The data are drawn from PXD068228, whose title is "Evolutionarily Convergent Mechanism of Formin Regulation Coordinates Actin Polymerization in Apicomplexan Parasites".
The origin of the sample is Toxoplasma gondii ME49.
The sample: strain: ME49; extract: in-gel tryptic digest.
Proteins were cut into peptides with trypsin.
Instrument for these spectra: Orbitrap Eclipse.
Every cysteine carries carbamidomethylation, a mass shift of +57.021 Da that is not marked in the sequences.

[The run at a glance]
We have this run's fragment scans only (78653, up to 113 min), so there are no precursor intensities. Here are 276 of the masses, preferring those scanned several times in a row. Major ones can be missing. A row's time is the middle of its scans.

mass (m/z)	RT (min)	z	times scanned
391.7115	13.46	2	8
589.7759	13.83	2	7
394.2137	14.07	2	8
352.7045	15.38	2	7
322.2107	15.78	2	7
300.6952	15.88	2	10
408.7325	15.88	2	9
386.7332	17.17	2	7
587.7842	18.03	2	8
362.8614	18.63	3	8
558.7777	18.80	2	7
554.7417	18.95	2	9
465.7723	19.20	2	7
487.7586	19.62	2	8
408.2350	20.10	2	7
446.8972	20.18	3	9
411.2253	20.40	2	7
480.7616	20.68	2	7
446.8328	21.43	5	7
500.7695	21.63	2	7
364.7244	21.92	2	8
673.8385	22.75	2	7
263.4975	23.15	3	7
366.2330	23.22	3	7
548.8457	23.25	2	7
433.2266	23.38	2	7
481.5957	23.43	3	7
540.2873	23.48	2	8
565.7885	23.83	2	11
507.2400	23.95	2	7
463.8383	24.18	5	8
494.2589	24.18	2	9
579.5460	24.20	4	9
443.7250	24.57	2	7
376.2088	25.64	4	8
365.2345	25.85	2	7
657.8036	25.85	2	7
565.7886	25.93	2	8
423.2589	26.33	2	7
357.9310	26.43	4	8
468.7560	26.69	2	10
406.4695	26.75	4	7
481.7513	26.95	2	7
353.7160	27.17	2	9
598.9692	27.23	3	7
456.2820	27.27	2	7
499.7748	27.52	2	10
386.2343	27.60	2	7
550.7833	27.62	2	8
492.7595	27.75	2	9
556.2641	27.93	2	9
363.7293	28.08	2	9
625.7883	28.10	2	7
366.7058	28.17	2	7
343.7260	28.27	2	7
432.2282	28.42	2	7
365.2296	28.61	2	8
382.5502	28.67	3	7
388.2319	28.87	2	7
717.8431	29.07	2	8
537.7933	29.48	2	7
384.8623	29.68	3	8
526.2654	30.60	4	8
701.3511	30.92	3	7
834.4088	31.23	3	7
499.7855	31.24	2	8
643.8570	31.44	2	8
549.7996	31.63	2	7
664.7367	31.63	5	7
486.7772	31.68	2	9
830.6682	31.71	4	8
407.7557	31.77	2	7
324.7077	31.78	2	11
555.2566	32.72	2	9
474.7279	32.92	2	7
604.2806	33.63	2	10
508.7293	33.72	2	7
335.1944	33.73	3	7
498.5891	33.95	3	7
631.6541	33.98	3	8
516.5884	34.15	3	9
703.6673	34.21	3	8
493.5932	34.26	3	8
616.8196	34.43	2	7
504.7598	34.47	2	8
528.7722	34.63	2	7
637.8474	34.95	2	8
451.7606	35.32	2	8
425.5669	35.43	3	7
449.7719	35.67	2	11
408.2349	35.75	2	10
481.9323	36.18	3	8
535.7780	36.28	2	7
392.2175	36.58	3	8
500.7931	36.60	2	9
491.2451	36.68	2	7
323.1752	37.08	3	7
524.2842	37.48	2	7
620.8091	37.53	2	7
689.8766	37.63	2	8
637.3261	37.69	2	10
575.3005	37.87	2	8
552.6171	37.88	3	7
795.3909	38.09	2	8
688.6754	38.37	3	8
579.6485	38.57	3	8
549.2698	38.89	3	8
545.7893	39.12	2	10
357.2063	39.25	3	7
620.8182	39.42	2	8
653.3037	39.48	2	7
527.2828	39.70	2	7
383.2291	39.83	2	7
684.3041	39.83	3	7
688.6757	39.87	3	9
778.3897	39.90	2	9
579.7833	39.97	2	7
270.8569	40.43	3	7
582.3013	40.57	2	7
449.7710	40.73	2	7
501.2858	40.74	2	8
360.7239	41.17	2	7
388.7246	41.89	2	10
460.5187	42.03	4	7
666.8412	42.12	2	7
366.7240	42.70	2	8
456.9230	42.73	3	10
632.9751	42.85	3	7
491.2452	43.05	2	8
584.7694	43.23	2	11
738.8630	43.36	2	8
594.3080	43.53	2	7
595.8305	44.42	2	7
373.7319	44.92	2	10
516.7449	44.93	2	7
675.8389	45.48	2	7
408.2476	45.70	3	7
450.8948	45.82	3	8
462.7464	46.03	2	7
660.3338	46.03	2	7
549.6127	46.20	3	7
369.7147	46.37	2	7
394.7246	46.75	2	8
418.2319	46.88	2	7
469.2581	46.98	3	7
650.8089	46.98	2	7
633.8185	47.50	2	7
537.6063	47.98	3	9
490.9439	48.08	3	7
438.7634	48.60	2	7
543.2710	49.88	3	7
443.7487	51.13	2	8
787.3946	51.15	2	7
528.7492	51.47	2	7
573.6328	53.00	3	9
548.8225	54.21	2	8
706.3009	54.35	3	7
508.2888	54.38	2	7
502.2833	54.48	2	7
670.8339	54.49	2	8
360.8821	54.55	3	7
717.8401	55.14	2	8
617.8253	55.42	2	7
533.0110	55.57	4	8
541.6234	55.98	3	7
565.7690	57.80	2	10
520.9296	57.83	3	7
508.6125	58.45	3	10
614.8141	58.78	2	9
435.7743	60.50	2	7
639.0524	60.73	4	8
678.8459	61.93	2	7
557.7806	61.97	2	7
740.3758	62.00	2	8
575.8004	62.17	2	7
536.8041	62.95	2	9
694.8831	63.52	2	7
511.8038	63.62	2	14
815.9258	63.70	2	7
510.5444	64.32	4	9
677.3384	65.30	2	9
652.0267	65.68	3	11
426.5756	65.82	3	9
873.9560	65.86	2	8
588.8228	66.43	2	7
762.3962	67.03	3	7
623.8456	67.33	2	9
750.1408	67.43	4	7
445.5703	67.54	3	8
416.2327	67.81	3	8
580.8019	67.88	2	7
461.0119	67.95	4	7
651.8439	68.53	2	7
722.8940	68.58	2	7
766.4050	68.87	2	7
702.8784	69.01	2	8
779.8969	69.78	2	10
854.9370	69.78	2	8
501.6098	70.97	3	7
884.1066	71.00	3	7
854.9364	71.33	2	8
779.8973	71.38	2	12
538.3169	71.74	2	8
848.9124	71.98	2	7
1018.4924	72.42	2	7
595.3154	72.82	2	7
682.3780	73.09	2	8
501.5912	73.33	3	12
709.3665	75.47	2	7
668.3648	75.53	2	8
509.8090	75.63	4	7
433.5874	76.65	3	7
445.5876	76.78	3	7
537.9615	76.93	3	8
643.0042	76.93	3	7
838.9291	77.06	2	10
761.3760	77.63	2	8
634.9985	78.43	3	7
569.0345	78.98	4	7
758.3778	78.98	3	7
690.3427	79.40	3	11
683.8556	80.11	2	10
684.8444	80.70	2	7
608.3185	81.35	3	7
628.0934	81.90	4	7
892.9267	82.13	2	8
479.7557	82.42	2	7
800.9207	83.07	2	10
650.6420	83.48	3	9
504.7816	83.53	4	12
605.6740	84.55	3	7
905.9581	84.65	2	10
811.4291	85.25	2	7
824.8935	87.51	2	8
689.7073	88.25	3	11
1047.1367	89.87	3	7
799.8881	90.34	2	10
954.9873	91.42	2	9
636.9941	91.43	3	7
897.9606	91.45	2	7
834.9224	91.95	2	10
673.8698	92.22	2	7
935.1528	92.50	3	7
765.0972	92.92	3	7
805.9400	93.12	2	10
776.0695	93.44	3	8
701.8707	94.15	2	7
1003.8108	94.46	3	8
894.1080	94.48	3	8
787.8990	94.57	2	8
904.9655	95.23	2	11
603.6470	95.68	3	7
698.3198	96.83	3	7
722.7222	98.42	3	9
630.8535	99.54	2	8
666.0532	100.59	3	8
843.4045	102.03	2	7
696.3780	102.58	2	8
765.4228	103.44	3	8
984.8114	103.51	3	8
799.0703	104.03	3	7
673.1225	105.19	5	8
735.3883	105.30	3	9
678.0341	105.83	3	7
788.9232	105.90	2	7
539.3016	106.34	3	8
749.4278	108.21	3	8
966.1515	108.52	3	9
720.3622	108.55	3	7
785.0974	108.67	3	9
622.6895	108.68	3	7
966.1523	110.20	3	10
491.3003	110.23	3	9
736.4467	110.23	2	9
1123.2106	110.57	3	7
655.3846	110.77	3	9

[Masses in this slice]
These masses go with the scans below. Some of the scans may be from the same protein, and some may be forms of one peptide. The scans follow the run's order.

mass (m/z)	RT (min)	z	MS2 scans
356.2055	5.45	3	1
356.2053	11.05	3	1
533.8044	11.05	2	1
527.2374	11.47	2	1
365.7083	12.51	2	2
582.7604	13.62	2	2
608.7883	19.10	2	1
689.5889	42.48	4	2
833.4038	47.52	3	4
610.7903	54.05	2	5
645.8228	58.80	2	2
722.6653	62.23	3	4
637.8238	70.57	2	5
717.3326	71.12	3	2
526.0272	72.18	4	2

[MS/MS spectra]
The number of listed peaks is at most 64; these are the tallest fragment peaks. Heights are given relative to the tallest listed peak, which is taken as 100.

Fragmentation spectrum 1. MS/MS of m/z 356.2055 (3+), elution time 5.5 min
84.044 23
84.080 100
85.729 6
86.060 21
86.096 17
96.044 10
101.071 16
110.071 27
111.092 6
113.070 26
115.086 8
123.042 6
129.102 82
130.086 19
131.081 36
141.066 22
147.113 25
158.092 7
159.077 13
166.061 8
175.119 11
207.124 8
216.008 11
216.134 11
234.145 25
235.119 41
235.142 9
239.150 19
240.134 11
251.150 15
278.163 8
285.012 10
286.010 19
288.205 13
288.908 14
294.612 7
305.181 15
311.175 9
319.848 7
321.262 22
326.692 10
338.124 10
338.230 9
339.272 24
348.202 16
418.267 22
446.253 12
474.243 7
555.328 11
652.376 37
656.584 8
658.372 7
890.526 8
Matches:
- GTQKPHLASK (confidence 99%)
Protein: Zinc knuckle domain-containing protein (TGME49_218358, A0A125YVH5)
Interpreted peaks: 84.04 (imm Q-NH3), 84.08 (imm K-NH3), 86.10 (imm L/I), 101.07 (imm Q), 110.07 (imm H), 129.10 (y1-H2O), 130.09 (y1-NH3), 131.08 (a2), 141.07 (b2-H2O), 147.11 (y1), 159.08 (b2), 216.13 (y2-H2O), 234.15 (y2), 278.16 (y5(2+)), 305.18 (y3), 326.69 (y6(2+)), 348.20 (int PHL), 418.27 (y4), 446.25 (y8-NH3(2+)), 555.33 (y5), 652.38 (y6), 890.53 (y8-H2O)

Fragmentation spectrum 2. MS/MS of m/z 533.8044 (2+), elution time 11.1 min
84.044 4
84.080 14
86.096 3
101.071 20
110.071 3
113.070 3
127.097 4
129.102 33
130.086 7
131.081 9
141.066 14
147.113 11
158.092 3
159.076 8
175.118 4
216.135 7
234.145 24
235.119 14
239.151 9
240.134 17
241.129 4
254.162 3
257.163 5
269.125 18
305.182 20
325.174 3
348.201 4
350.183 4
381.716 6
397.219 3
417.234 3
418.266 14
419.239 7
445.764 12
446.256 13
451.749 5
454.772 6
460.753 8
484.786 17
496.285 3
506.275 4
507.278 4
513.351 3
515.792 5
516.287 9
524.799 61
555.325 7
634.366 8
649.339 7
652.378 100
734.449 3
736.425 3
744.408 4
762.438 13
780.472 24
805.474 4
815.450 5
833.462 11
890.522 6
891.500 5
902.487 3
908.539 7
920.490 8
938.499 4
The same neutral mass as scan 1, at another charge, but 6 min later. Recurring here: that scan's b2, y1, y2, y3, y4, y5 and y6.
Matches:
- GTQKPHLASK (confidence 99%)
Protein: Zinc knuckle domain-containing protein (TGME49_218358, A0A125YVH5)
Interpreted peaks: 84.04 (imm Q-NH3), 84.08 (imm K-NH3), 86.10 (imm L/I), 101.07 (imm Q), 110.07 (imm H), 129.10 (y1-H2O), 130.09 (y1-NH3), 131.08 (a2), 141.07 (b2-H2O), 147.11 (y1), 159.08 (b2), 216.14 (y2-H2O), 234.15 (y2), 235.12 (int PH), 257.16 (int QK), 269.13 (b3-H2O), 305.18 (y3), 325.17 (b6(2+)), 348.20 (int PHL), 381.72 (b7(2+)), 397.22 (b4-H2O), 417.23 (b8(2+)), 418.27 (y4), 419.24 (int PHLA), 445.76 (y8-H2O(2+)), 446.26 (y8-NH3(2+)), 451.75 (b9-H2O(2+)), 454.77 (y8(2+)), 460.75 (b9(2+)), 496.29 (y9-H2O(2+)), 506.28 (int PHLAS), 524.80 (p-H2O(2+)), 555.33 (y5), 634.37 (y6-H2O), 649.34 (b6), 652.38 (y6), 744.41 (b7-H2O), 780.47 (y7), 815.45 (b8-H2O), 833.46 (b8), 890.52 (y8-H2O), 891.50 (y8-NH3), 902.49 (b9-H2O), 908.54 (y8), 920.49 (b9)

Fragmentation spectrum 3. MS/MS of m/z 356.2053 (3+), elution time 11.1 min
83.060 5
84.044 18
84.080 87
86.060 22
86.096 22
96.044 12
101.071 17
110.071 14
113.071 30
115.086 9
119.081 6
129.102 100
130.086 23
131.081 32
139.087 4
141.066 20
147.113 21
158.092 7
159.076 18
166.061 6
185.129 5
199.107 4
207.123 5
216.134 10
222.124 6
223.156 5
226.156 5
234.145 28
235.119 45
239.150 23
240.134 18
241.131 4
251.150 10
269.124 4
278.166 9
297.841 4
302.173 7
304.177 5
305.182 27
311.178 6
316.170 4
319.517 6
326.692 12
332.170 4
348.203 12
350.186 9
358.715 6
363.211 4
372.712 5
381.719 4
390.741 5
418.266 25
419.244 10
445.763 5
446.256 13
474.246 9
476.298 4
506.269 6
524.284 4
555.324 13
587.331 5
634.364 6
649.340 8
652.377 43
Same neutral mass as scan 2, at another charge and at about the same time. Recurring here: that scan's b6, b7(2+), y1, y2, y3, y4, y5 and y6.
Matches:
- GTQKPHLASK (confidence 99%)
Protein: Zinc knuckle domain-containing protein (TGME49_218358, A0A125YVH5)
Interpreted peaks: 84.04 (imm Q-NH3), 84.08 (imm K-NH3), 86.10 (imm L/I), 101.07 (imm Q), 110.07 (imm H), 129.10 (y1-H2O), 130.09 (y1-NH3), 131.08 (a2), 141.07 (b2-H2O), 147.11 (y1), 159.08 (b2), 185.13 (int LA), 207.12 (int PH-CO), 216.13 (y2-H2O), 223.16 (int HL-CO), 226.16 (int KP), 234.15 (y2), 235.12 (int PH), 251.15 (int HL), 269.12 (b3-H2O), 278.17 (y5(2+)), 305.18 (y3), 316.17 (b6-H2O(2+)), 326.69 (y6(2+)), 348.20 (int PHL), 363.21 (int KPH), 372.71 (b7-H2O(2+)), 381.72 (b7(2+)), 390.74 (y7(2+)), 418.27 (y4), 445.76 (y8-H2O(2+)), 446.26 (y8-NH3(2+)), 476.30 (int KPHL), 506.27 (int PHLAS), 555.32 (y5), 634.36 (y6-H2O), 649.34 (b6), 652.38 (y6)

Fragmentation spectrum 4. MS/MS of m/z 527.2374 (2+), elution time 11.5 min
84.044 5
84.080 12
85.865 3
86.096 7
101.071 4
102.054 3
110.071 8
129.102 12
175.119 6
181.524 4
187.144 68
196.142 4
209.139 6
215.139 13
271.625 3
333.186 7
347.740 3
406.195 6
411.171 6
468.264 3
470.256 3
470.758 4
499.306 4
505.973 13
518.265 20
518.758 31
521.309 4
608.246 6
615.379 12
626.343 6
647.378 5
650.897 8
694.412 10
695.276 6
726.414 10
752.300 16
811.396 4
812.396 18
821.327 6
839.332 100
Matches:
- TLSGSCDSAR (confidence 99%)
Protein: Zinc knuckle domain-containing protein (TGME49_218358, A0A125YVH5)
Interpreted peaks: 86.10 (imm L/I), 175.12 (y1), 187.14 (a2), 215.14 (b2), 333.19 (y3), 608.25 (y5), 695.28 (y6), 752.30 (y7), 821.33 (y8-H2O), 839.33 (y8)

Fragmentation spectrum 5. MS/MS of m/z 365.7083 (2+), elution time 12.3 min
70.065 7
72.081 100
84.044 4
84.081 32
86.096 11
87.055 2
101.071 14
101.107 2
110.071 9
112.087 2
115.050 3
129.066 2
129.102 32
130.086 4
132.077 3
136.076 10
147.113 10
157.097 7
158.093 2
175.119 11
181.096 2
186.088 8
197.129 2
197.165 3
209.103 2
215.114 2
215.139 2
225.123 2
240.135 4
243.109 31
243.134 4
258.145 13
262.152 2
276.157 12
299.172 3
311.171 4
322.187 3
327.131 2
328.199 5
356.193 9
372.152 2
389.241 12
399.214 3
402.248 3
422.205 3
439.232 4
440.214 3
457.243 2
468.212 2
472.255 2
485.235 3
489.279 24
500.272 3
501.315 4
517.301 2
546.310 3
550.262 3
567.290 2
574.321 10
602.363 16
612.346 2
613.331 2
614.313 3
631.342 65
Matches:
- VGGQLEK (confidence 99%)
Protein: Zinc knuckle domain-containing protein (TGME49_218358, A0A125YVH5)
Interpreted peaks: 72.08 (imm V), 84.04 (imm E-H2O), 84.08 (imm K-NH3), 86.10 (imm L/I), 87.06 (int GG-CO), 101.07 (imm Q), 101.11 (imm K), 115.05 (int GG), 129.10 (a2), 130.09 (y1-NH3), 147.11 (y1), 157.10 (b2), 158.09 (int GQ-CO), 186.09 (int GQ), 215.14 (int LE-CO), 225.12 (int LE-H2O), 243.11 (int GGQ), 243.13 (int LE), 258.15 (y2-H2O), 276.16 (y2), 299.17 (int GQL), 356.19 (int GGQL), 389.24 (y3), 500.27 (y4-NH3), 517.30 (y4), 574.32 (y5), 613.33 (y6-H2O), 614.31 (y6-NH3), 631.34 (y6)

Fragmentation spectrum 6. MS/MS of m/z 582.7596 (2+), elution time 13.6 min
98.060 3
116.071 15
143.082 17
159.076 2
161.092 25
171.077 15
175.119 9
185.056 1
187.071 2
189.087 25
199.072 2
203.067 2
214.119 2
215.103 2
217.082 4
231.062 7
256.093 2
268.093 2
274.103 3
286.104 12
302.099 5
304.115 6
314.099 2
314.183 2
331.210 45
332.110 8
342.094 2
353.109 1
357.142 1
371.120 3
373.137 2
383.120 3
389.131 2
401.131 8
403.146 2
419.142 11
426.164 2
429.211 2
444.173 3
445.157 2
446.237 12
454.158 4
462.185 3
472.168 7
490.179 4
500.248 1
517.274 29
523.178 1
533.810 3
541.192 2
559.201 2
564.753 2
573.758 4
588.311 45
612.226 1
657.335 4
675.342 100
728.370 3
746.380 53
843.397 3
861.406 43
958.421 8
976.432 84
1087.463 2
Matches:
- STDDASAADGVR (confidence 99%)
Protein: Zinc knuckle domain-containing protein (TGME49_218358, A0A125YVH5)
Interpreted peaks: 143.08 (int AA), 159.08 (int AS), 161.09 (a2), 171.08 (b2-H2O), 175.12 (y1), 187.07 (int DA), 189.09 (b2), 199.07 (int TD-H2O), 203.07 (int DD-CO), 217.08 (int TD), 231.06 (int DD), 256.09 (int DAS-H2O), 274.10 (int DAS), 286.10 (b3-H2O), 302.10 (int DDA), 304.12 (b3), 314.10 (int TDD-H2O), 314.18 (y3-NH3), 331.21 (y3), 332.11 (int TDD), 389.13 (int DDAS), 401.13 (b4-H2O), 403.15 (int TDDA), 419.14 (b4), 429.21 (y4-NH3), 446.24 (y4), 462.19 (a5), 472.17 (b5-H2O), 490.18 (b5), 500.25 (y5-NH3), 517.27 (y5), 559.20 (b6-H2O), 573.76 (p-H2O(2+)), 588.31 (y6), 657.34 (y7-H2O), 675.34 (y7), 728.37 (y8-H2O), 746.38 (y8), 843.40 (y9-H2O), 861.41 (y9), 958.42 (y10-H2O), 976.43 (y10)

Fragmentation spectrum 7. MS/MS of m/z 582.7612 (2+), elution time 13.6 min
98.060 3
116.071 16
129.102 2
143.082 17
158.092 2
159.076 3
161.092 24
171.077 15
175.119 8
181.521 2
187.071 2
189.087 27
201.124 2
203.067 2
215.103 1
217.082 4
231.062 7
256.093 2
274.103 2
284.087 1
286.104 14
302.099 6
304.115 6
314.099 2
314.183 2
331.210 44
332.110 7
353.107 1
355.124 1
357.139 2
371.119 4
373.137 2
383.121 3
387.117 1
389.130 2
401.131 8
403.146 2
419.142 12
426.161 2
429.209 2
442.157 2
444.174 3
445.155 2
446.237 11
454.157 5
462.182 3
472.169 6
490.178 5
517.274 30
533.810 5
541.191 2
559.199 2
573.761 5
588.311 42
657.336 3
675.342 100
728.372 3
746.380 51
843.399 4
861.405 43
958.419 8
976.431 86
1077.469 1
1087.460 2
Same precursor as scan 6 and at about the same time. Recurring here: that scan's y3, y4, y5, y6, y7, y8, y9 and y10.
Matches:
- STDDASAADGVR (confidence 99%)
Protein: Zinc knuckle domain-containing protein (TGME49_218358, A0A125YVH5)
Interpreted peaks: 143.08 (int AA), 158.09 (y1-NH3), 159.08 (int AS), 161.09 (a2), 171.08 (b2-H2O), 175.12 (y1), 187.07 (int DA), 189.09 (b2), 203.07 (int DD-CO), 217.08 (int TD), 231.06 (int DD), 256.09 (int DAS-H2O), 274.10 (int DAS), 286.10 (b3-H2O), 302.10 (int DDA), 304.12 (b3), 314.10 (int TDD-H2O), 314.18 (y3-NH3), 331.21 (y3), 332.11 (int TDD), 389.13 (int DDAS), 401.13 (b4-H2O), 403.15 (int TDDA), 419.14 (b4), 429.21 (y4-NH3), 446.24 (y4), 462.18 (a5), 472.17 (b5-H2O), 490.18 (b5), 517.27 (y5), 559.20 (b6-H2O), 573.76 (p-H2O(2+)), 588.31 (y6), 657.34 (y7-H2O), 675.34 (y7), 728.37 (y8-H2O), 746.38 (y8), 843.40 (y9-H2O), 861.41 (y9), 958.42 (y10-H2O), 976.43 (y10)

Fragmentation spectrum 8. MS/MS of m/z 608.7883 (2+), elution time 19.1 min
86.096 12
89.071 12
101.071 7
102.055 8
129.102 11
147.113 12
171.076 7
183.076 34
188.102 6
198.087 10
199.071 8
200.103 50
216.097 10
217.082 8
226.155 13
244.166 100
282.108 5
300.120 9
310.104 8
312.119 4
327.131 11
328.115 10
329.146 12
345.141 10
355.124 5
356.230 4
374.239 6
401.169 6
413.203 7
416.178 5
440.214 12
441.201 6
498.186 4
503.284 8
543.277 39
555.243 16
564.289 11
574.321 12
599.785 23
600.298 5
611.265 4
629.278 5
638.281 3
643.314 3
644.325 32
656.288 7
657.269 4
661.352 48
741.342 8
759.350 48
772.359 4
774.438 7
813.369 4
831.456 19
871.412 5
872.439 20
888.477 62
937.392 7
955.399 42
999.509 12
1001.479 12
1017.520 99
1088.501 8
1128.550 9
Matches:
- QSEIDTPSDPK (confidence 99%)
Protein: Zinc knuckle domain-containing protein (TGME49_218358, A0A125YVH5)
Interpreted peaks: 86.10 (imm L/I), 101.07 (a1), 102.06 (imm E), 129.10 (y1-H2O), 147.11 (y1), 188.10 (a2), 198.09 (b2-H2O), 199.07 (b2-NH3), 216.10 (b2), 217.08 (int SE), 226.16 (y2-H2O), 244.17 (y2), 282.11 (int PSD-H2O), 300.12 (int PSD), 327.13 (b3-H2O), 328.12 (b3-NH3), 345.14 (b3), 401.17 (int DTPS), 440.21 (b4-H2O), 441.20 (b4-NH3), 543.28 (y5), 555.24 (b5-H2O), 599.79 (p-H2O(2+)), 644.33 (y6), 656.29 (b6-H2O), 657.27 (b6-NH3), 741.34 (y7-H2O), 759.35 (y7), 872.44 (y8), 955.40 (b9-H2O), 1001.48 (y9), 1088.50 (y10)

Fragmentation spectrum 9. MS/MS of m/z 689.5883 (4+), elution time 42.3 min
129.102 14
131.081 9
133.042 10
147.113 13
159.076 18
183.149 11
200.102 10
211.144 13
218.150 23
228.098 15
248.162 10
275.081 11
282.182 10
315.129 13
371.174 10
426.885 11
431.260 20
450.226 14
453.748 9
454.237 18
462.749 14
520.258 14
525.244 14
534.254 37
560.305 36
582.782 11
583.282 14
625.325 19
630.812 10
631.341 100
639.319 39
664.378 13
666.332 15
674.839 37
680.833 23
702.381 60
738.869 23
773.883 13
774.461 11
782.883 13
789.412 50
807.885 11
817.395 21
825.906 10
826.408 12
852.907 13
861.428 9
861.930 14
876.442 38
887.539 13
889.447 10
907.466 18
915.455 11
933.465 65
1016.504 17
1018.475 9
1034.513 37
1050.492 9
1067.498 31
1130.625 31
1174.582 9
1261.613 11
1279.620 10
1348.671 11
Matches:
- EKGHVLENCPLAQSSATGSSAAENVAK (confidence 98%)
Protein: Zinc knuckle domain-containing protein (TGME49_218358, A0A125YVH5)
Interpreted peaks: 129.10 (y1-H2O), 131.08 (int SA-CO), 133.04 (imm C(cam)), 147.11 (y1), 159.08 (int SA), 183.15 (int PL-CO), 200.10 (int AQ), 211.14 (int PL), 218.15 (y2), 275.08 (int NC), 282.18 (int PLA), 315.13 (int AEN), 371.17 (int CPL), 431.26 (y4), 450.23 (b12(3+)), 454.24 (b8(2+)), 525.24 (b9-H2O(2+)), 534.25 (b9(2+)), 560.31 (y5), 582.78 (b10(2+)), 583.28 (b10(2+) isotope), 630.81 (b11-NH3(2+)), 631.34 (y6), 639.32 (b11(2+)), 664.38 (b6), 666.33 (b12-NH3(2+)), 674.84 (b12(2+)), 702.38 (y7), 738.87 (b13(2+)), 789.41 (y8), 817.40 (b15-NH3(2+)), 825.91 (b15(2+)), 826.41 (b15(2+) isotope), 852.91 (b16-NH3(2+)), 861.43 (b16(2+)), 861.93 (b16(2+) isotope), 876.44 (y9), 889.45 (b8-H2O), 907.47 (b8), 915.46 (y10-H2O), 933.47 (y10), 1016.50 (y11-H2O), 1018.48 (b20-H2O(2+)), 1034.51 (y11), 1067.50 (b9), 1174.58 (y13-H2O), 1261.61 (y14-H2O), 1279.62 (y14), 1348.67 (b12)

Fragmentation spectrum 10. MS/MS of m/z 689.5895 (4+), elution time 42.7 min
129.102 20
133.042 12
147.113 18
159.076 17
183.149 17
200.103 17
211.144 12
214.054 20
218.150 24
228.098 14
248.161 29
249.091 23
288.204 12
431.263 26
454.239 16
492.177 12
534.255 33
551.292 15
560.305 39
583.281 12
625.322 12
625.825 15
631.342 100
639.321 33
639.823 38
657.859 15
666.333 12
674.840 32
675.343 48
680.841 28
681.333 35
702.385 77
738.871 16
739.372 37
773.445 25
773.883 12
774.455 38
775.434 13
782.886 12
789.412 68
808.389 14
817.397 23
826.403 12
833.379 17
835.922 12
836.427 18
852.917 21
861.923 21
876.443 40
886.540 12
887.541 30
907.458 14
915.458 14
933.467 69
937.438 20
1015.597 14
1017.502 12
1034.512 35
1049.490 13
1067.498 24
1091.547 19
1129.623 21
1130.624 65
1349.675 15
Same precursor as scan 9 and at about the same time. The peaks in common include scan 9's y4, y5, y6, y7, y8, y9, y10 and y11.
Matches:
- EKGHVLENCPLAQSSATGSSAAENVAK (confidence 99%)
Protein: Zinc knuckle domain-containing protein (TGME49_218358, A0A125YVH5)
Interpreted peaks: 129.10 (y1-H2O), 133.04 (imm C(cam)), 147.11 (y1), 159.08 (int SA), 183.15 (int PL-CO), 200.10 (int AQ), 211.14 (int PL), 218.15 (y2), 431.26 (y4), 454.24 (b8(2+)), 534.26 (b9(2+)), 551.29 (b5), 560.31 (y5), 631.34 (y6), 639.32 (b11(2+)), 639.82 (b11(2+) isotope), 666.33 (b12-NH3(2+)), 674.84 (b12(2+)), 675.34 (b12(2+) isotope), 702.39 (y7), 738.87 (b13(2+)), 789.41 (y8), 817.40 (b15-NH3(2+)), 835.92 (y18-H2O(2+)), 836.43 (y18-H2O(2+) isotope), 852.92 (b16-NH3(2+)), 876.44 (y9), 907.46 (b8), 915.46 (y10-H2O), 933.47 (y10), 1034.51 (y11), 1049.49 (b9-H2O), 1067.50 (b9)

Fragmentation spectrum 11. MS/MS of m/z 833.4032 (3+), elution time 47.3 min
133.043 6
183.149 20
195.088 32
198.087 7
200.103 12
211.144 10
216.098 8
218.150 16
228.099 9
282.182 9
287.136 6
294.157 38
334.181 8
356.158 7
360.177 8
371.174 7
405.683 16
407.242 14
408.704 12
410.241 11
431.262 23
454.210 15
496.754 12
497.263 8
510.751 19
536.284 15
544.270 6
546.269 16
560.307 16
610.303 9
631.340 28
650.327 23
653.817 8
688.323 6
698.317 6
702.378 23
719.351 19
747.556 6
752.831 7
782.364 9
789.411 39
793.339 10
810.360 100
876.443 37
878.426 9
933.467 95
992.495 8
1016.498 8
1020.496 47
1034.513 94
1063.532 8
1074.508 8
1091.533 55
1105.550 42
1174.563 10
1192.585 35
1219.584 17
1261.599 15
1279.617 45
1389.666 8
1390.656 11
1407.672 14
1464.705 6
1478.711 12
Relative to scan 9, the neutral mass is about 257.14 Da lighter. The peaks in common include that scan's y5, y6, y7, y8, y9, y10, y11 and y14. Moved by the same mass, divided by the ion's charge: that scan's b6 to 407.24 (b4 here), b8 to 650.33 (b6 here), b9 to 810.36 (b7 here), b9(2+) to 405.68 (b7(2+) here), b10(2+) to 454.21 (b8(2+) here).
Matches:
- GHVLENCPLAQSSATGSSAAENVAK (confidence 99%)
Protein: Zinc knuckle domain-containing protein (TGME49_218358, A0A125YVH5)
Interpreted peaks: 133.04 (imm C(cam)), 183.15 (int PL-CO), 195.09 (b2), 198.09 (int QS-H2O), 200.10 (int AQ), 211.14 (int PL), 216.10 (int QS), 218.15 (y2), 282.18 (int PLA), 287.14 (int AQS), 294.16 (b3), 371.17 (int CPL), 405.68 (b7(2+)), 407.24 (b4), 410.24 (int PLAQ), 431.26 (y4), 454.21 (b8(2+)), 510.75 (b9(2+)), 536.28 (b5), 544.27 (y12-H2O(2+)), 546.27 (b10(2+)), 560.31 (y5), 610.30 (b11(2+)), 631.34 (y6), 650.33 (b6), 653.82 (b12(2+)), 688.32 (b13-H2O(2+)), 702.38 (y7), 782.36 (a7), 789.41 (y8), 793.34 (b7-NH3), 810.36 (b7), 876.44 (y9), 933.47 (y10), 992.50 (a9), 1016.50 (y11-H2O), 1020.50 (b9), 1034.51 (y11), 1063.53 (a10), 1074.51 (b10-NH3), 1091.53 (b10), 1105.55 (y12), 1174.56 (y13-H2O), 1192.59 (y13), 1219.58 (b11), 1261.60 (y14-H2O), 1279.62 (y14), 1389.67 (y15-H2O), 1390.66 (y15-NH3), 1407.67 (y15), 1464.71 (b14), 1478.71 (y16)

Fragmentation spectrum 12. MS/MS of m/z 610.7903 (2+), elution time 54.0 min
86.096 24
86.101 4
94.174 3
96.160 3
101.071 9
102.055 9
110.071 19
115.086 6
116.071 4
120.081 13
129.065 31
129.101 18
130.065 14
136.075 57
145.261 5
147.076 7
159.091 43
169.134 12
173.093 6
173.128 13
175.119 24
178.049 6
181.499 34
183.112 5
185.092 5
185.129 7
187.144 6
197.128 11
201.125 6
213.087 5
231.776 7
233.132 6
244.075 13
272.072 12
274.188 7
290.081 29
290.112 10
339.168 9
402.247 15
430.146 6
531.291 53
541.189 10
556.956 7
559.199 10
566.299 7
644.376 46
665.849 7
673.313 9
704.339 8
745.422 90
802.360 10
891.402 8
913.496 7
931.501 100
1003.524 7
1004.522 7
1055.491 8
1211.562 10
Matches:
- ECWTIEQVR (confidence 99%)
Protein: Zinc knuckle domain-containing protein (TGME49_218358, A0A125YVH5)
Interpreted peaks: 86.10 (imm L/I), 101.07 (imm Q), 102.06 (a1), 159.09 (imm W), 175.12 (y1), 272.07 (b2-H2O), 274.19 (y2), 290.08 (b2), 402.25 (y3), 531.29 (y4), 559.20 (b4-H2O), 644.38 (y5), 745.42 (y6), 913.50 (y7-H2O), 931.50 (y7)

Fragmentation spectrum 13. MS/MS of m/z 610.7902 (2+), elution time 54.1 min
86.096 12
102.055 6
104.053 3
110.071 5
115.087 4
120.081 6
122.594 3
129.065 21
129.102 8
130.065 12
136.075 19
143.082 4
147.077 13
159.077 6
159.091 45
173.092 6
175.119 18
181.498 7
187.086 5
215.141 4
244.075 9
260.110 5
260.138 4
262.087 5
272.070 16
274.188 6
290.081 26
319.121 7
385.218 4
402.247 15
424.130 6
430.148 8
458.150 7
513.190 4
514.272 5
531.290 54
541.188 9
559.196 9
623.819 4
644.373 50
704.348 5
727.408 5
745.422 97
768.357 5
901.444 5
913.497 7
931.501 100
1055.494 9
Same precursor as scan 12 and at about the same time. Recurring here: that scan's b2, y1, y2, y3, y4, y5, y6 and y7.
Matches:
- ECWTIEQVR (confidence 99%)
Protein: Zinc knuckle domain-containing protein (TGME49_218358, A0A125YVH5)
Interpreted peaks: 86.10 (imm L/I), 102.06 (a1), 159.09 (imm W), 175.12 (y1), 215.14 (int TI), 262.09 (a2), 272.07 (b2-H2O), 274.19 (y2), 290.08 (b2), 385.22 (y3-NH3), 402.25 (y3), 458.15 (b3-H2O), 531.29 (y4), 559.20 (b4-H2O), 644.37 (y5), 727.41 (y6-H2O), 745.42 (y6), 913.50 (y7-H2O), 931.50 (y7)

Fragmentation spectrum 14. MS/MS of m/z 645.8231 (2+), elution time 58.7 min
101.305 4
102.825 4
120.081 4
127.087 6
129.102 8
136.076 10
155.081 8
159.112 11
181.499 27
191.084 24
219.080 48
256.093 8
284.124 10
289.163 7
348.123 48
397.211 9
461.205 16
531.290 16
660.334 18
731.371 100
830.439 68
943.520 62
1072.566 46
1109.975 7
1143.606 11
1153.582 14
Matches:
- M(+15.99)AELVAELENR (confidence 99%)
Protein: Zinc knuckle domain-containing protein (TGME49_218358, A0A125YVH5)
Interpreted peaks: 155.08 (b2-CH4SO), 191.08 (a2), 219.08 (b2), 284.12 (b3-CH4SO), 289.16 (y2), 348.12 (b3), 397.21 (b4-CH4SO), 461.21 (b4), 531.29 (y4), 660.33 (y5), 731.37 (y6), 830.44 (y7), 943.52 (y8), 1072.57 (y9), 1143.61 (y10)

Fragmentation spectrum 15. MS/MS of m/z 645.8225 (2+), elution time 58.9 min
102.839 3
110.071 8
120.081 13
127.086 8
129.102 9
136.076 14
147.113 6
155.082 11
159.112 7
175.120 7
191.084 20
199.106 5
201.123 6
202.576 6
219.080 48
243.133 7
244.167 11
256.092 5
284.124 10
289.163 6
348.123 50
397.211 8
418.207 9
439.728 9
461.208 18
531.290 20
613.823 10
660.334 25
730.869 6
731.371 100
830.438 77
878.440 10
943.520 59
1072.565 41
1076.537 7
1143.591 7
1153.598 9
Same precursor as scan 14 and at about the same time. The peaks in common include that scan's y2, y4, y5, y6, y7, y8, y9 and y10.
Matches:
- M(+15.99)AELVAELENR (confidence 99%)
Protein: Zinc knuckle domain-containing protein (TGME49_218358, A0A125YVH5)
Interpreted peaks: 155.08 (b2-CH4SO), 175.12 (y1), 191.08 (a2), 219.08 (b2), 243.13 (int EL), 284.12 (b3-CH4SO), 289.16 (y2), 348.12 (b3), 397.21 (b4-CH4SO), 418.21 (y3), 461.21 (b4), 531.29 (y4), 613.82 (p-CH4SO(2+)), 660.33 (y5), 731.37 (y6), 830.44 (y7), 943.52 (y8), 1072.57 (y9), 1143.59 (y10)

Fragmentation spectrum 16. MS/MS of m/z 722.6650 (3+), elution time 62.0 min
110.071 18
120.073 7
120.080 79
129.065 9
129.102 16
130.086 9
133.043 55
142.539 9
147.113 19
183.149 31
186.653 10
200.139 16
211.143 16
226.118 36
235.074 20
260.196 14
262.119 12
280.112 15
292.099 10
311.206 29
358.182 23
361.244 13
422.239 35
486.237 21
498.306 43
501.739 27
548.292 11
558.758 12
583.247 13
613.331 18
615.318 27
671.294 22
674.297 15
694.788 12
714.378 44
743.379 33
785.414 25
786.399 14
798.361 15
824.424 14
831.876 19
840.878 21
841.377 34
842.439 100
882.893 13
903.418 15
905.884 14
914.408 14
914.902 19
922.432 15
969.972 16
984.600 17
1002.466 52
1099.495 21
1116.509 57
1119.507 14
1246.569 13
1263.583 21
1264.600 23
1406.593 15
Matches:
- AGPLM(+15.99)SGICFNCGATDHTLK (confidence 99%)
Protein: Zinc knuckle domain-containing protein (TGME49_218358, A0A125YVH5)
Interpreted peaks: 110.07 (imm H), 120.08 (imm F), 129.07 (b2), 129.10 (y1-H2O), 130.09 (y1-NH3), 133.04 (imm C(cam)), 147.11 (y1), 183.15 (int PL-CO), 211.14 (int PL), 226.12 (b3), 235.07 (int M(+15.99)S), 260.20 (y2), 262.12 (int FN), 358.18 (int PLM(+15.99)), 361.24 (y3), 422.24 (b5-CH4SO), 486.24 (b5), 498.31 (y4), 501.74 (y9(2+)), 558.76 (y10(2+)), 613.33 (y5), 615.32 (int PLM(+15.99)SGI), 714.38 (y6), 743.38 (b8), 785.41 (y7), 824.42 (y8-H2O), 831.88 (y15-H2O(2+)), 840.88 (y15(2+)), 841.38 (y15(2+) isotope), 842.44 (y8), 905.88 (y16-NH3(2+)), 1002.47 (y9), 1099.50 (y10-NH3), 1116.51 (y10), 1263.58 (y11), 1406.59 (y12-NH3)

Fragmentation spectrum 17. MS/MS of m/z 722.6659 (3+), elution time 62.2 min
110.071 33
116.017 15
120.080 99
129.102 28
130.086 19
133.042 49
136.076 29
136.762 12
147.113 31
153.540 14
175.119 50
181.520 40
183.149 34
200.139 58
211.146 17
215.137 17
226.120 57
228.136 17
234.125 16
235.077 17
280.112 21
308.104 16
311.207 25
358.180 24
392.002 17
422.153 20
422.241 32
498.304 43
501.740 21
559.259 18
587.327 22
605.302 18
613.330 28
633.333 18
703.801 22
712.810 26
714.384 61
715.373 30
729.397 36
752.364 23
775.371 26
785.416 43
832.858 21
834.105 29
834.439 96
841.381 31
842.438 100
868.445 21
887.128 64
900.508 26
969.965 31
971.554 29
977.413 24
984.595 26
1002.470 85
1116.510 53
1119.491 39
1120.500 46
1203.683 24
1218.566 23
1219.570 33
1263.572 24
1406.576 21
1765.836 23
Same precursor as scan 16 and at about the same time. The peaks in common include that scan's y5, y6, y7, y8, y9, y9(2+), y10 and y11.
Matches:
- AGPLM(+15.99)SGICFNCGATDHTLK (confidence 99%)
Protein: Zinc knuckle domain-containing protein (TGME49_218358, A0A125YVH5)
Interpreted peaks: 110.07 (imm H), 120.08 (imm F), 129.10 (y1-H2O), 130.09 (y1-NH3), 133.04 (imm C(cam)), 147.11 (y1), 226.12 (b3), 358.18 (int PLM(+15.99)), 422.15 (int CFN), 422.24 (b5-CH4SO), 498.30 (y4), 501.74 (y9(2+)), 613.33 (y5), 703.80 (y12-NH3(2+)), 714.38 (y6), 785.42 (y7), 842.44 (y8), 1002.47 (y9), 1116.51 (y10), 1263.57 (y11), 1406.58 (y12-NH3)

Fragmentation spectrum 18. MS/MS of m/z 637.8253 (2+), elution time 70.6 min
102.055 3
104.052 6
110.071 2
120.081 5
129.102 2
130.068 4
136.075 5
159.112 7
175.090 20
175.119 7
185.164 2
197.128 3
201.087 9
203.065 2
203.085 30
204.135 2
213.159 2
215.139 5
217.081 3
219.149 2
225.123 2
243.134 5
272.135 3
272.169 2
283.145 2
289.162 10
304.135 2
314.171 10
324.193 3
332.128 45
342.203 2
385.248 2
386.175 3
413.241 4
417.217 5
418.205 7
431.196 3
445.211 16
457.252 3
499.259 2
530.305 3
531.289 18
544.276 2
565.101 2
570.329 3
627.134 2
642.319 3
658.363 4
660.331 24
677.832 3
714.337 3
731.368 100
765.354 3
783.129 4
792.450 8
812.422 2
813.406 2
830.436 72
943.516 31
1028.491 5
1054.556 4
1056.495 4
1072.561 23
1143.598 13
Against scan 15, the neutral mass is about 15.99 Da lighter. Recurring here: scan 15's y3, y4, y5, y6, y7, y8, y9 and y10. Shifted by that mass: that scan's b2 to 203.09, b3 to 332.13, b4 to 445.21.
Matches:
- MAELVAELENR (confidence 99%)
Protein: Zinc knuckle domain-containing protein (TGME49_218358, A0A125YVH5)
Interpreted peaks: 102.06 (imm E), 104.05 (imm M), 175.09 (a2), 175.12 (y1), 185.16 (int LV-CO), 201.09 (int AE), 203.09 (b2), 213.16 (int LV), 215.14 (int EL-CO), 225.12 (int EL-H2O), 243.13 (int EL), 272.14 (y2-NH3), 289.16 (y2), 304.14 (a3), 314.17 (int AEL), 324.19 (int ELV-H2O), 332.13 (b3), 342.20 (int ELV), 413.24 (int AELV), 417.22 (a4), 418.21 (y3), 445.21 (b4), 531.29 (y4), 544.28 (b5), 642.32 (y5-H2O), 660.33 (y5), 714.34 (y6-NH3), 731.37 (y6), 812.42 (y7-H2O), 813.41 (y7-NH3), 830.44 (y7), 943.52 (y8), 1054.56 (y9-H2O), 1072.56 (y9), 1143.60 (y10)

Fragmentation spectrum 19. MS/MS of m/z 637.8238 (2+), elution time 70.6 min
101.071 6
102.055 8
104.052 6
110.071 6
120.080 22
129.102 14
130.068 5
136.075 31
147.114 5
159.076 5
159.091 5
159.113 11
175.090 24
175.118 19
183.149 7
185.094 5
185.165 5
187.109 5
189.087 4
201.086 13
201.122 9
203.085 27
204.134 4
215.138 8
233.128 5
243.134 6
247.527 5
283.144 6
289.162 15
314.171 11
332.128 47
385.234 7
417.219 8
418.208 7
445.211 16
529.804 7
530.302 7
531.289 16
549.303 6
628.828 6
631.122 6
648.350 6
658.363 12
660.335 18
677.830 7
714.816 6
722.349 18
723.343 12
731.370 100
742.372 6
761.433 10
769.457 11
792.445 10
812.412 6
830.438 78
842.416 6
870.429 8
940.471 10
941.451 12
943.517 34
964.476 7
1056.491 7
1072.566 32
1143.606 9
The same precursor as scan 18 and at about the same time. Shared peaks include scan 18's y3, y4, y5, y6, y7, y8, y9 and y10.
Matches:
- MAELVAELENR (confidence 99%)
Protein: Zinc knuckle domain-containing protein (TGME49_218358, A0A125YVH5)
Interpreted peaks: 102.06 (imm E), 104.05 (imm M), 175.09 (a2), 175.12 (y1), 201.09 (int AE), 203.09 (b2), 215.14 (int EL-CO), 243.13 (int EL), 289.16 (y2), 314.17 (int AEL), 332.13 (b3), 417.22 (a4), 418.21 (y3), 445.21 (b4), 531.29 (y4), 660.34 (y5), 731.37 (y6), 830.44 (y7), 943.52 (y8), 1072.57 (y9), 1143.61 (y10)

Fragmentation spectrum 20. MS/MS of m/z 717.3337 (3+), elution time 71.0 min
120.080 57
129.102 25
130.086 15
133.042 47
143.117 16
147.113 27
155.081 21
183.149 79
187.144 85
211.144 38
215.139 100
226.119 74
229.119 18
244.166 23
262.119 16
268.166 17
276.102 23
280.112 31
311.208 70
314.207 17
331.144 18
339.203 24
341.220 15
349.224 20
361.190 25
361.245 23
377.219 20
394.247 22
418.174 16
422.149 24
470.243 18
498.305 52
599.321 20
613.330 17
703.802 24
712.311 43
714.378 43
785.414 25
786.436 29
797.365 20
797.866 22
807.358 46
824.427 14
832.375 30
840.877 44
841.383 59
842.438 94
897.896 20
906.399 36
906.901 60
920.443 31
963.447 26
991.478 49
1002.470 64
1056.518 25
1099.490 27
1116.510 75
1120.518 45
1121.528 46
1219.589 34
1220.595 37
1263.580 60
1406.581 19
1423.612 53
Relative to scan 16, this peptide measures about 15.99 Da lighter. The peaks in common include scan 16's y5, y6, y7, y8, y9, y10, y11 and y15(2+). Moved by the same mass: that scan's b5 to 470.24.
Matches:
- AGPLMSGICFNCGATDHTLK (confidence 99%)
Protein: Zinc knuckle domain-containing protein (TGME49_218358, A0A125YVH5)
Interpreted peaks: 120.08 (imm F), 129.10 (y1-H2O), 130.09 (y1-NH3), 133.04 (imm C(cam)), 147.11 (y1), 155.08 (int GP), 183.15 (int PL-CO), 211.14 (int PL), 226.12 (b3), 262.12 (int FN), 268.17 (int GPL), 276.10 (int MSG), 311.21 (a4), 331.14 (int GIC), 339.20 (b4), 361.25 (y3), 418.17 (int SGIC), 422.15 (int CFN), 470.24 (b5), 498.31 (y4), 599.32 (int PLMSGI), 613.33 (y5), 703.80 (y12-NH3(2+)), 712.31 (y12(2+)), 714.38 (y6), 785.41 (y7), 797.37 (y14(2+)), 797.87 (y14(2+) isotope), 824.43 (y8-H2O), 840.88 (y15(2+)), 841.38 (y15(2+) isotope), 842.44 (y8), 906.40 (y16(2+)), 906.90 (y16(2+) isotope), 1002.47 (y9), 1099.49 (y10-NH3), 1116.51 (y10), 1263.58 (y11), 1406.58 (y12-NH3), 1423.61 (y12)
Further peaks fit a co-eluting peptide: TLVEALDTM(+15.99)EAPK/2 at m/z 717.36, with 215.14 (b2), 244.17 (y2), 314.21 (b3), 807.36 (y7), 920.44 (y8), 991.48 (y9), 1120.52 (y10), 1219.59 (y11)

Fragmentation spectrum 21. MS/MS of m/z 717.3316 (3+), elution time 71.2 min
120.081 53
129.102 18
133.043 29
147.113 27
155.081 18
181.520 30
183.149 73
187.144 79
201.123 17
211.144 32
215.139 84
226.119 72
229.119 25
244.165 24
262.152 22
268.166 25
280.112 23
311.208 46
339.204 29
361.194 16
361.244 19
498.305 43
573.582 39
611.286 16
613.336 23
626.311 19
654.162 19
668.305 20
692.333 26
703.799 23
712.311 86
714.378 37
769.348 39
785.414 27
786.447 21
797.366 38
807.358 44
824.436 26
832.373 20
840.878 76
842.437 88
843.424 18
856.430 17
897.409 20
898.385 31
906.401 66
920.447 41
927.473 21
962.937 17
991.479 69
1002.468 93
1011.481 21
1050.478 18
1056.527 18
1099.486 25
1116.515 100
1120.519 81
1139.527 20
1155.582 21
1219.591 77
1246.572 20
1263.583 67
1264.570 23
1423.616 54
The same precursor as scan 20 and at about the same time. Shared peaks include that scan's y9, y10, y11, y12, y12(2+), y14(2+), y15(2+) and y16(2+).
Matches:
- AGPLMSGICFNCGATDHTLK (confidence 99%)
Protein: Zinc knuckle domain-containing protein (TGME49_218358, A0A125YVH5)
Interpreted peaks: 120.08 (imm F), 129.10 (y1-H2O), 133.04 (imm C(cam)), 147.11 (y1), 155.08 (int GP), 183.15 (int PL-CO), 211.14 (int PL), 226.12 (b3), 268.17 (int GPL), 311.21 (a4), 339.20 (b4), 361.24 (y3), 498.31 (y4), 613.34 (y5), 703.80 (y12-NH3(2+)), 712.31 (y12(2+)), 714.38 (y6), 785.41 (y7), 797.37 (y14(2+)), 824.44 (y8-H2O), 832.37 (y15-NH3(2+)), 840.88 (y15(2+)), 842.44 (y8), 897.41 (y16-H2O(2+)), 906.40 (y16(2+)), 962.94 (y17(2+)), 1002.47 (y9), 1011.48 (y18(2+)), 1099.49 (y10-NH3), 1116.52 (y10), 1246.57 (y11-NH3), 1263.58 (y11), 1423.62 (y12)
Further peaks fit a co-eluting peptide: TLVEALDTM(+15.99)EAPK/2 at m/z 717.36, with 215.14 (b2), 244.17 (y2), 692.33 (y6), 807.36 (y7), 920.45 (y8), 991.48 (y9), 1120.52 (y10), 1219.59 (y11)

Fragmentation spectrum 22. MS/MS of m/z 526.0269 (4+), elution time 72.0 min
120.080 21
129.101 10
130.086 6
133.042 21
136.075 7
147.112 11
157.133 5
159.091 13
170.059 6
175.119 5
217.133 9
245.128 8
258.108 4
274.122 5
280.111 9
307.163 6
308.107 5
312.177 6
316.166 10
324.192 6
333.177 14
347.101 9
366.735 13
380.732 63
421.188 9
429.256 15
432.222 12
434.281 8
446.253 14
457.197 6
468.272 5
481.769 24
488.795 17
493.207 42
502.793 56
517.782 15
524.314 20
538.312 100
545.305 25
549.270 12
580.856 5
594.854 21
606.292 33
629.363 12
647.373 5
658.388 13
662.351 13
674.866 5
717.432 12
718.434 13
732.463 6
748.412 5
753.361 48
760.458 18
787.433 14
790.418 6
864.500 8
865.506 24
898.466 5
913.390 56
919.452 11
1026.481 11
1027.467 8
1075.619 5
Matches:
- RKPHGALPFALCFICGEK (confidence 99%)
Protein: Zinc knuckle domain-containing protein (TGME49_218358, A0A125YVH5)
Interpreted peaks: 120.08 (imm F), 129.10 (y1-H2O), 130.09 (y1-NH3), 133.04 (imm C(cam)), 147.11 (y1), 217.13 (int PF-CO), 245.13 (int PF), 274.12 (int LC), 280.11 (int CF-CO), 308.11 (int CF), 316.17 (int PFA), 324.19 (b6(2+)), 333.18 (y3), 347.10 (int CGE), 380.73 (b7(2+)), 421.19 (int LCF), 429.26 (b8(2+)), 457.20 (y7(2+)), 493.21 (y4), 502.79 (b9(2+)), 538.31 (b10(2+)), 594.85 (b11(2+)), 606.29 (y5), 629.36 (b6-H2O), 647.37 (b6), 674.87 (b12(2+)), 732.46 (a7), 753.36 (y6), 760.46 (b7), 913.39 (y7), 1026.48 (y8), 1075.62 (b10)

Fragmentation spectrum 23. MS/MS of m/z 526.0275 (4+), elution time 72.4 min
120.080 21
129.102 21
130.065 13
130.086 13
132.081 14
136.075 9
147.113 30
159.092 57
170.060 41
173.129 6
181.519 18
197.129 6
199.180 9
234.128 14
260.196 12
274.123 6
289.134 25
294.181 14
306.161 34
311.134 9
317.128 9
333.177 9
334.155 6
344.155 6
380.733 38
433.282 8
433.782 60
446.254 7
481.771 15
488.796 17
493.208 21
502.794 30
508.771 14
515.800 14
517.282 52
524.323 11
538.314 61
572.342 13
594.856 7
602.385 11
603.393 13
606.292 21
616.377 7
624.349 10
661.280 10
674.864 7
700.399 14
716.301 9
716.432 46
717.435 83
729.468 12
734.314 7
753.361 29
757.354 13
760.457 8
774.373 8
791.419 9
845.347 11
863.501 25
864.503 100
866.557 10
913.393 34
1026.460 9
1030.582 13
Same precursor as scan 22 and at about the same time. Recurring here: that scan's b11(2+), b12(2+), y1, y3, y4, y5, y6 and y7.
Matches:
- RKPHGALPFALCFICGEK (confidence 99%)
Protein: Zinc knuckle domain-containing protein (TGME49_218358, A0A125YVH5)
Interpreted peaks: 120.08 (imm F), 129.10 (y1-H2O), 130.09 (y1-NH3), 147.11 (y1), 333.18 (y3), 380.73 (b7(2+)), 493.21 (y4), 502.79 (b9(2+)), 538.31 (b10(2+)), 594.86 (b11(2+)), 606.29 (y5), 674.86 (b12(2+)), 753.36 (y6), 760.46 (b7), 913.39 (y7)

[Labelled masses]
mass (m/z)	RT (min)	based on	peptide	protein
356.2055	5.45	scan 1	GTQKPHLASK	Zinc knuckle domain-containing protein (A0A125YVH5)
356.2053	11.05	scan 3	GTQKPHLASK	Zinc knuckle domain-containing protein (A0A125YVH5)
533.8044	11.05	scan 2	GTQKPHLASK	Zinc knuckle domain-containing protein (A0A125YVH5)
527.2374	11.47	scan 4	TLSGSCDSAR	Zinc knuckle domain-containing protein (A0A125YVH5)
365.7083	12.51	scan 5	VGGQLEK	Zinc knuckle domain-containing protein (A0A125YVH5)
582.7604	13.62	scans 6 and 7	STDDASAADGVR	Zinc knuckle domain-containing protein (A0A125YVH5)
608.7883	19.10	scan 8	QSEIDTPSDPK	Zinc knuckle domain-containing protein (A0A125YVH5)
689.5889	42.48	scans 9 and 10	EKGHVLENCPLAQSSATGSSAAENVAK	Zinc knuckle domain-containing protein (A0A125YVH5)
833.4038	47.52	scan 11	GHVLENCPLAQSSATGSSAAENVAK	Zinc knuckle domain-containing protein (A0A125YVH5)
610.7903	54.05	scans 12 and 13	ECWTIEQVR	Zinc knuckle domain-containing protein (A0A125YVH5)
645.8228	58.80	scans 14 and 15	M(+15.99)AELVAELENR	Zinc knuckle domain-containing protein (A0A125YVH5)
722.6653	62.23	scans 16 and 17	AGPLM(+15.99)SGICFNCGATDHTLK	Zinc knuckle domain-containing protein (A0A125YVH5)
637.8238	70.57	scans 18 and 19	MAELVAELENR	Zinc knuckle domain-containing protein (A0A125YVH5)
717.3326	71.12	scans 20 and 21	AGPLMSGICFNCGATDHTLK	Zinc knuckle domain-containing protein (A0A125YVH5)
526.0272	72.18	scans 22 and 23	RKPHGALPFALCFICGEK	Zinc knuckle domain-containing protein (A0A125YVH5)

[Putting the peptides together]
- Scans 1, 2, 3, 4, 5, 6, 7, 8, 9, 10, 11, 12, 13, 14, 15, 16, 17, 18, 19, 20, 21, 22 and 23: 11 peptides of Zinc knuckle domain-containing protein (TGME49_218358, A0A125YVH5). These scans cover residues 4-13, 29-51, 152-160, 163-173, 201-207, 238-247, 266-292, 298-317 and 323-340 of its 442 residues.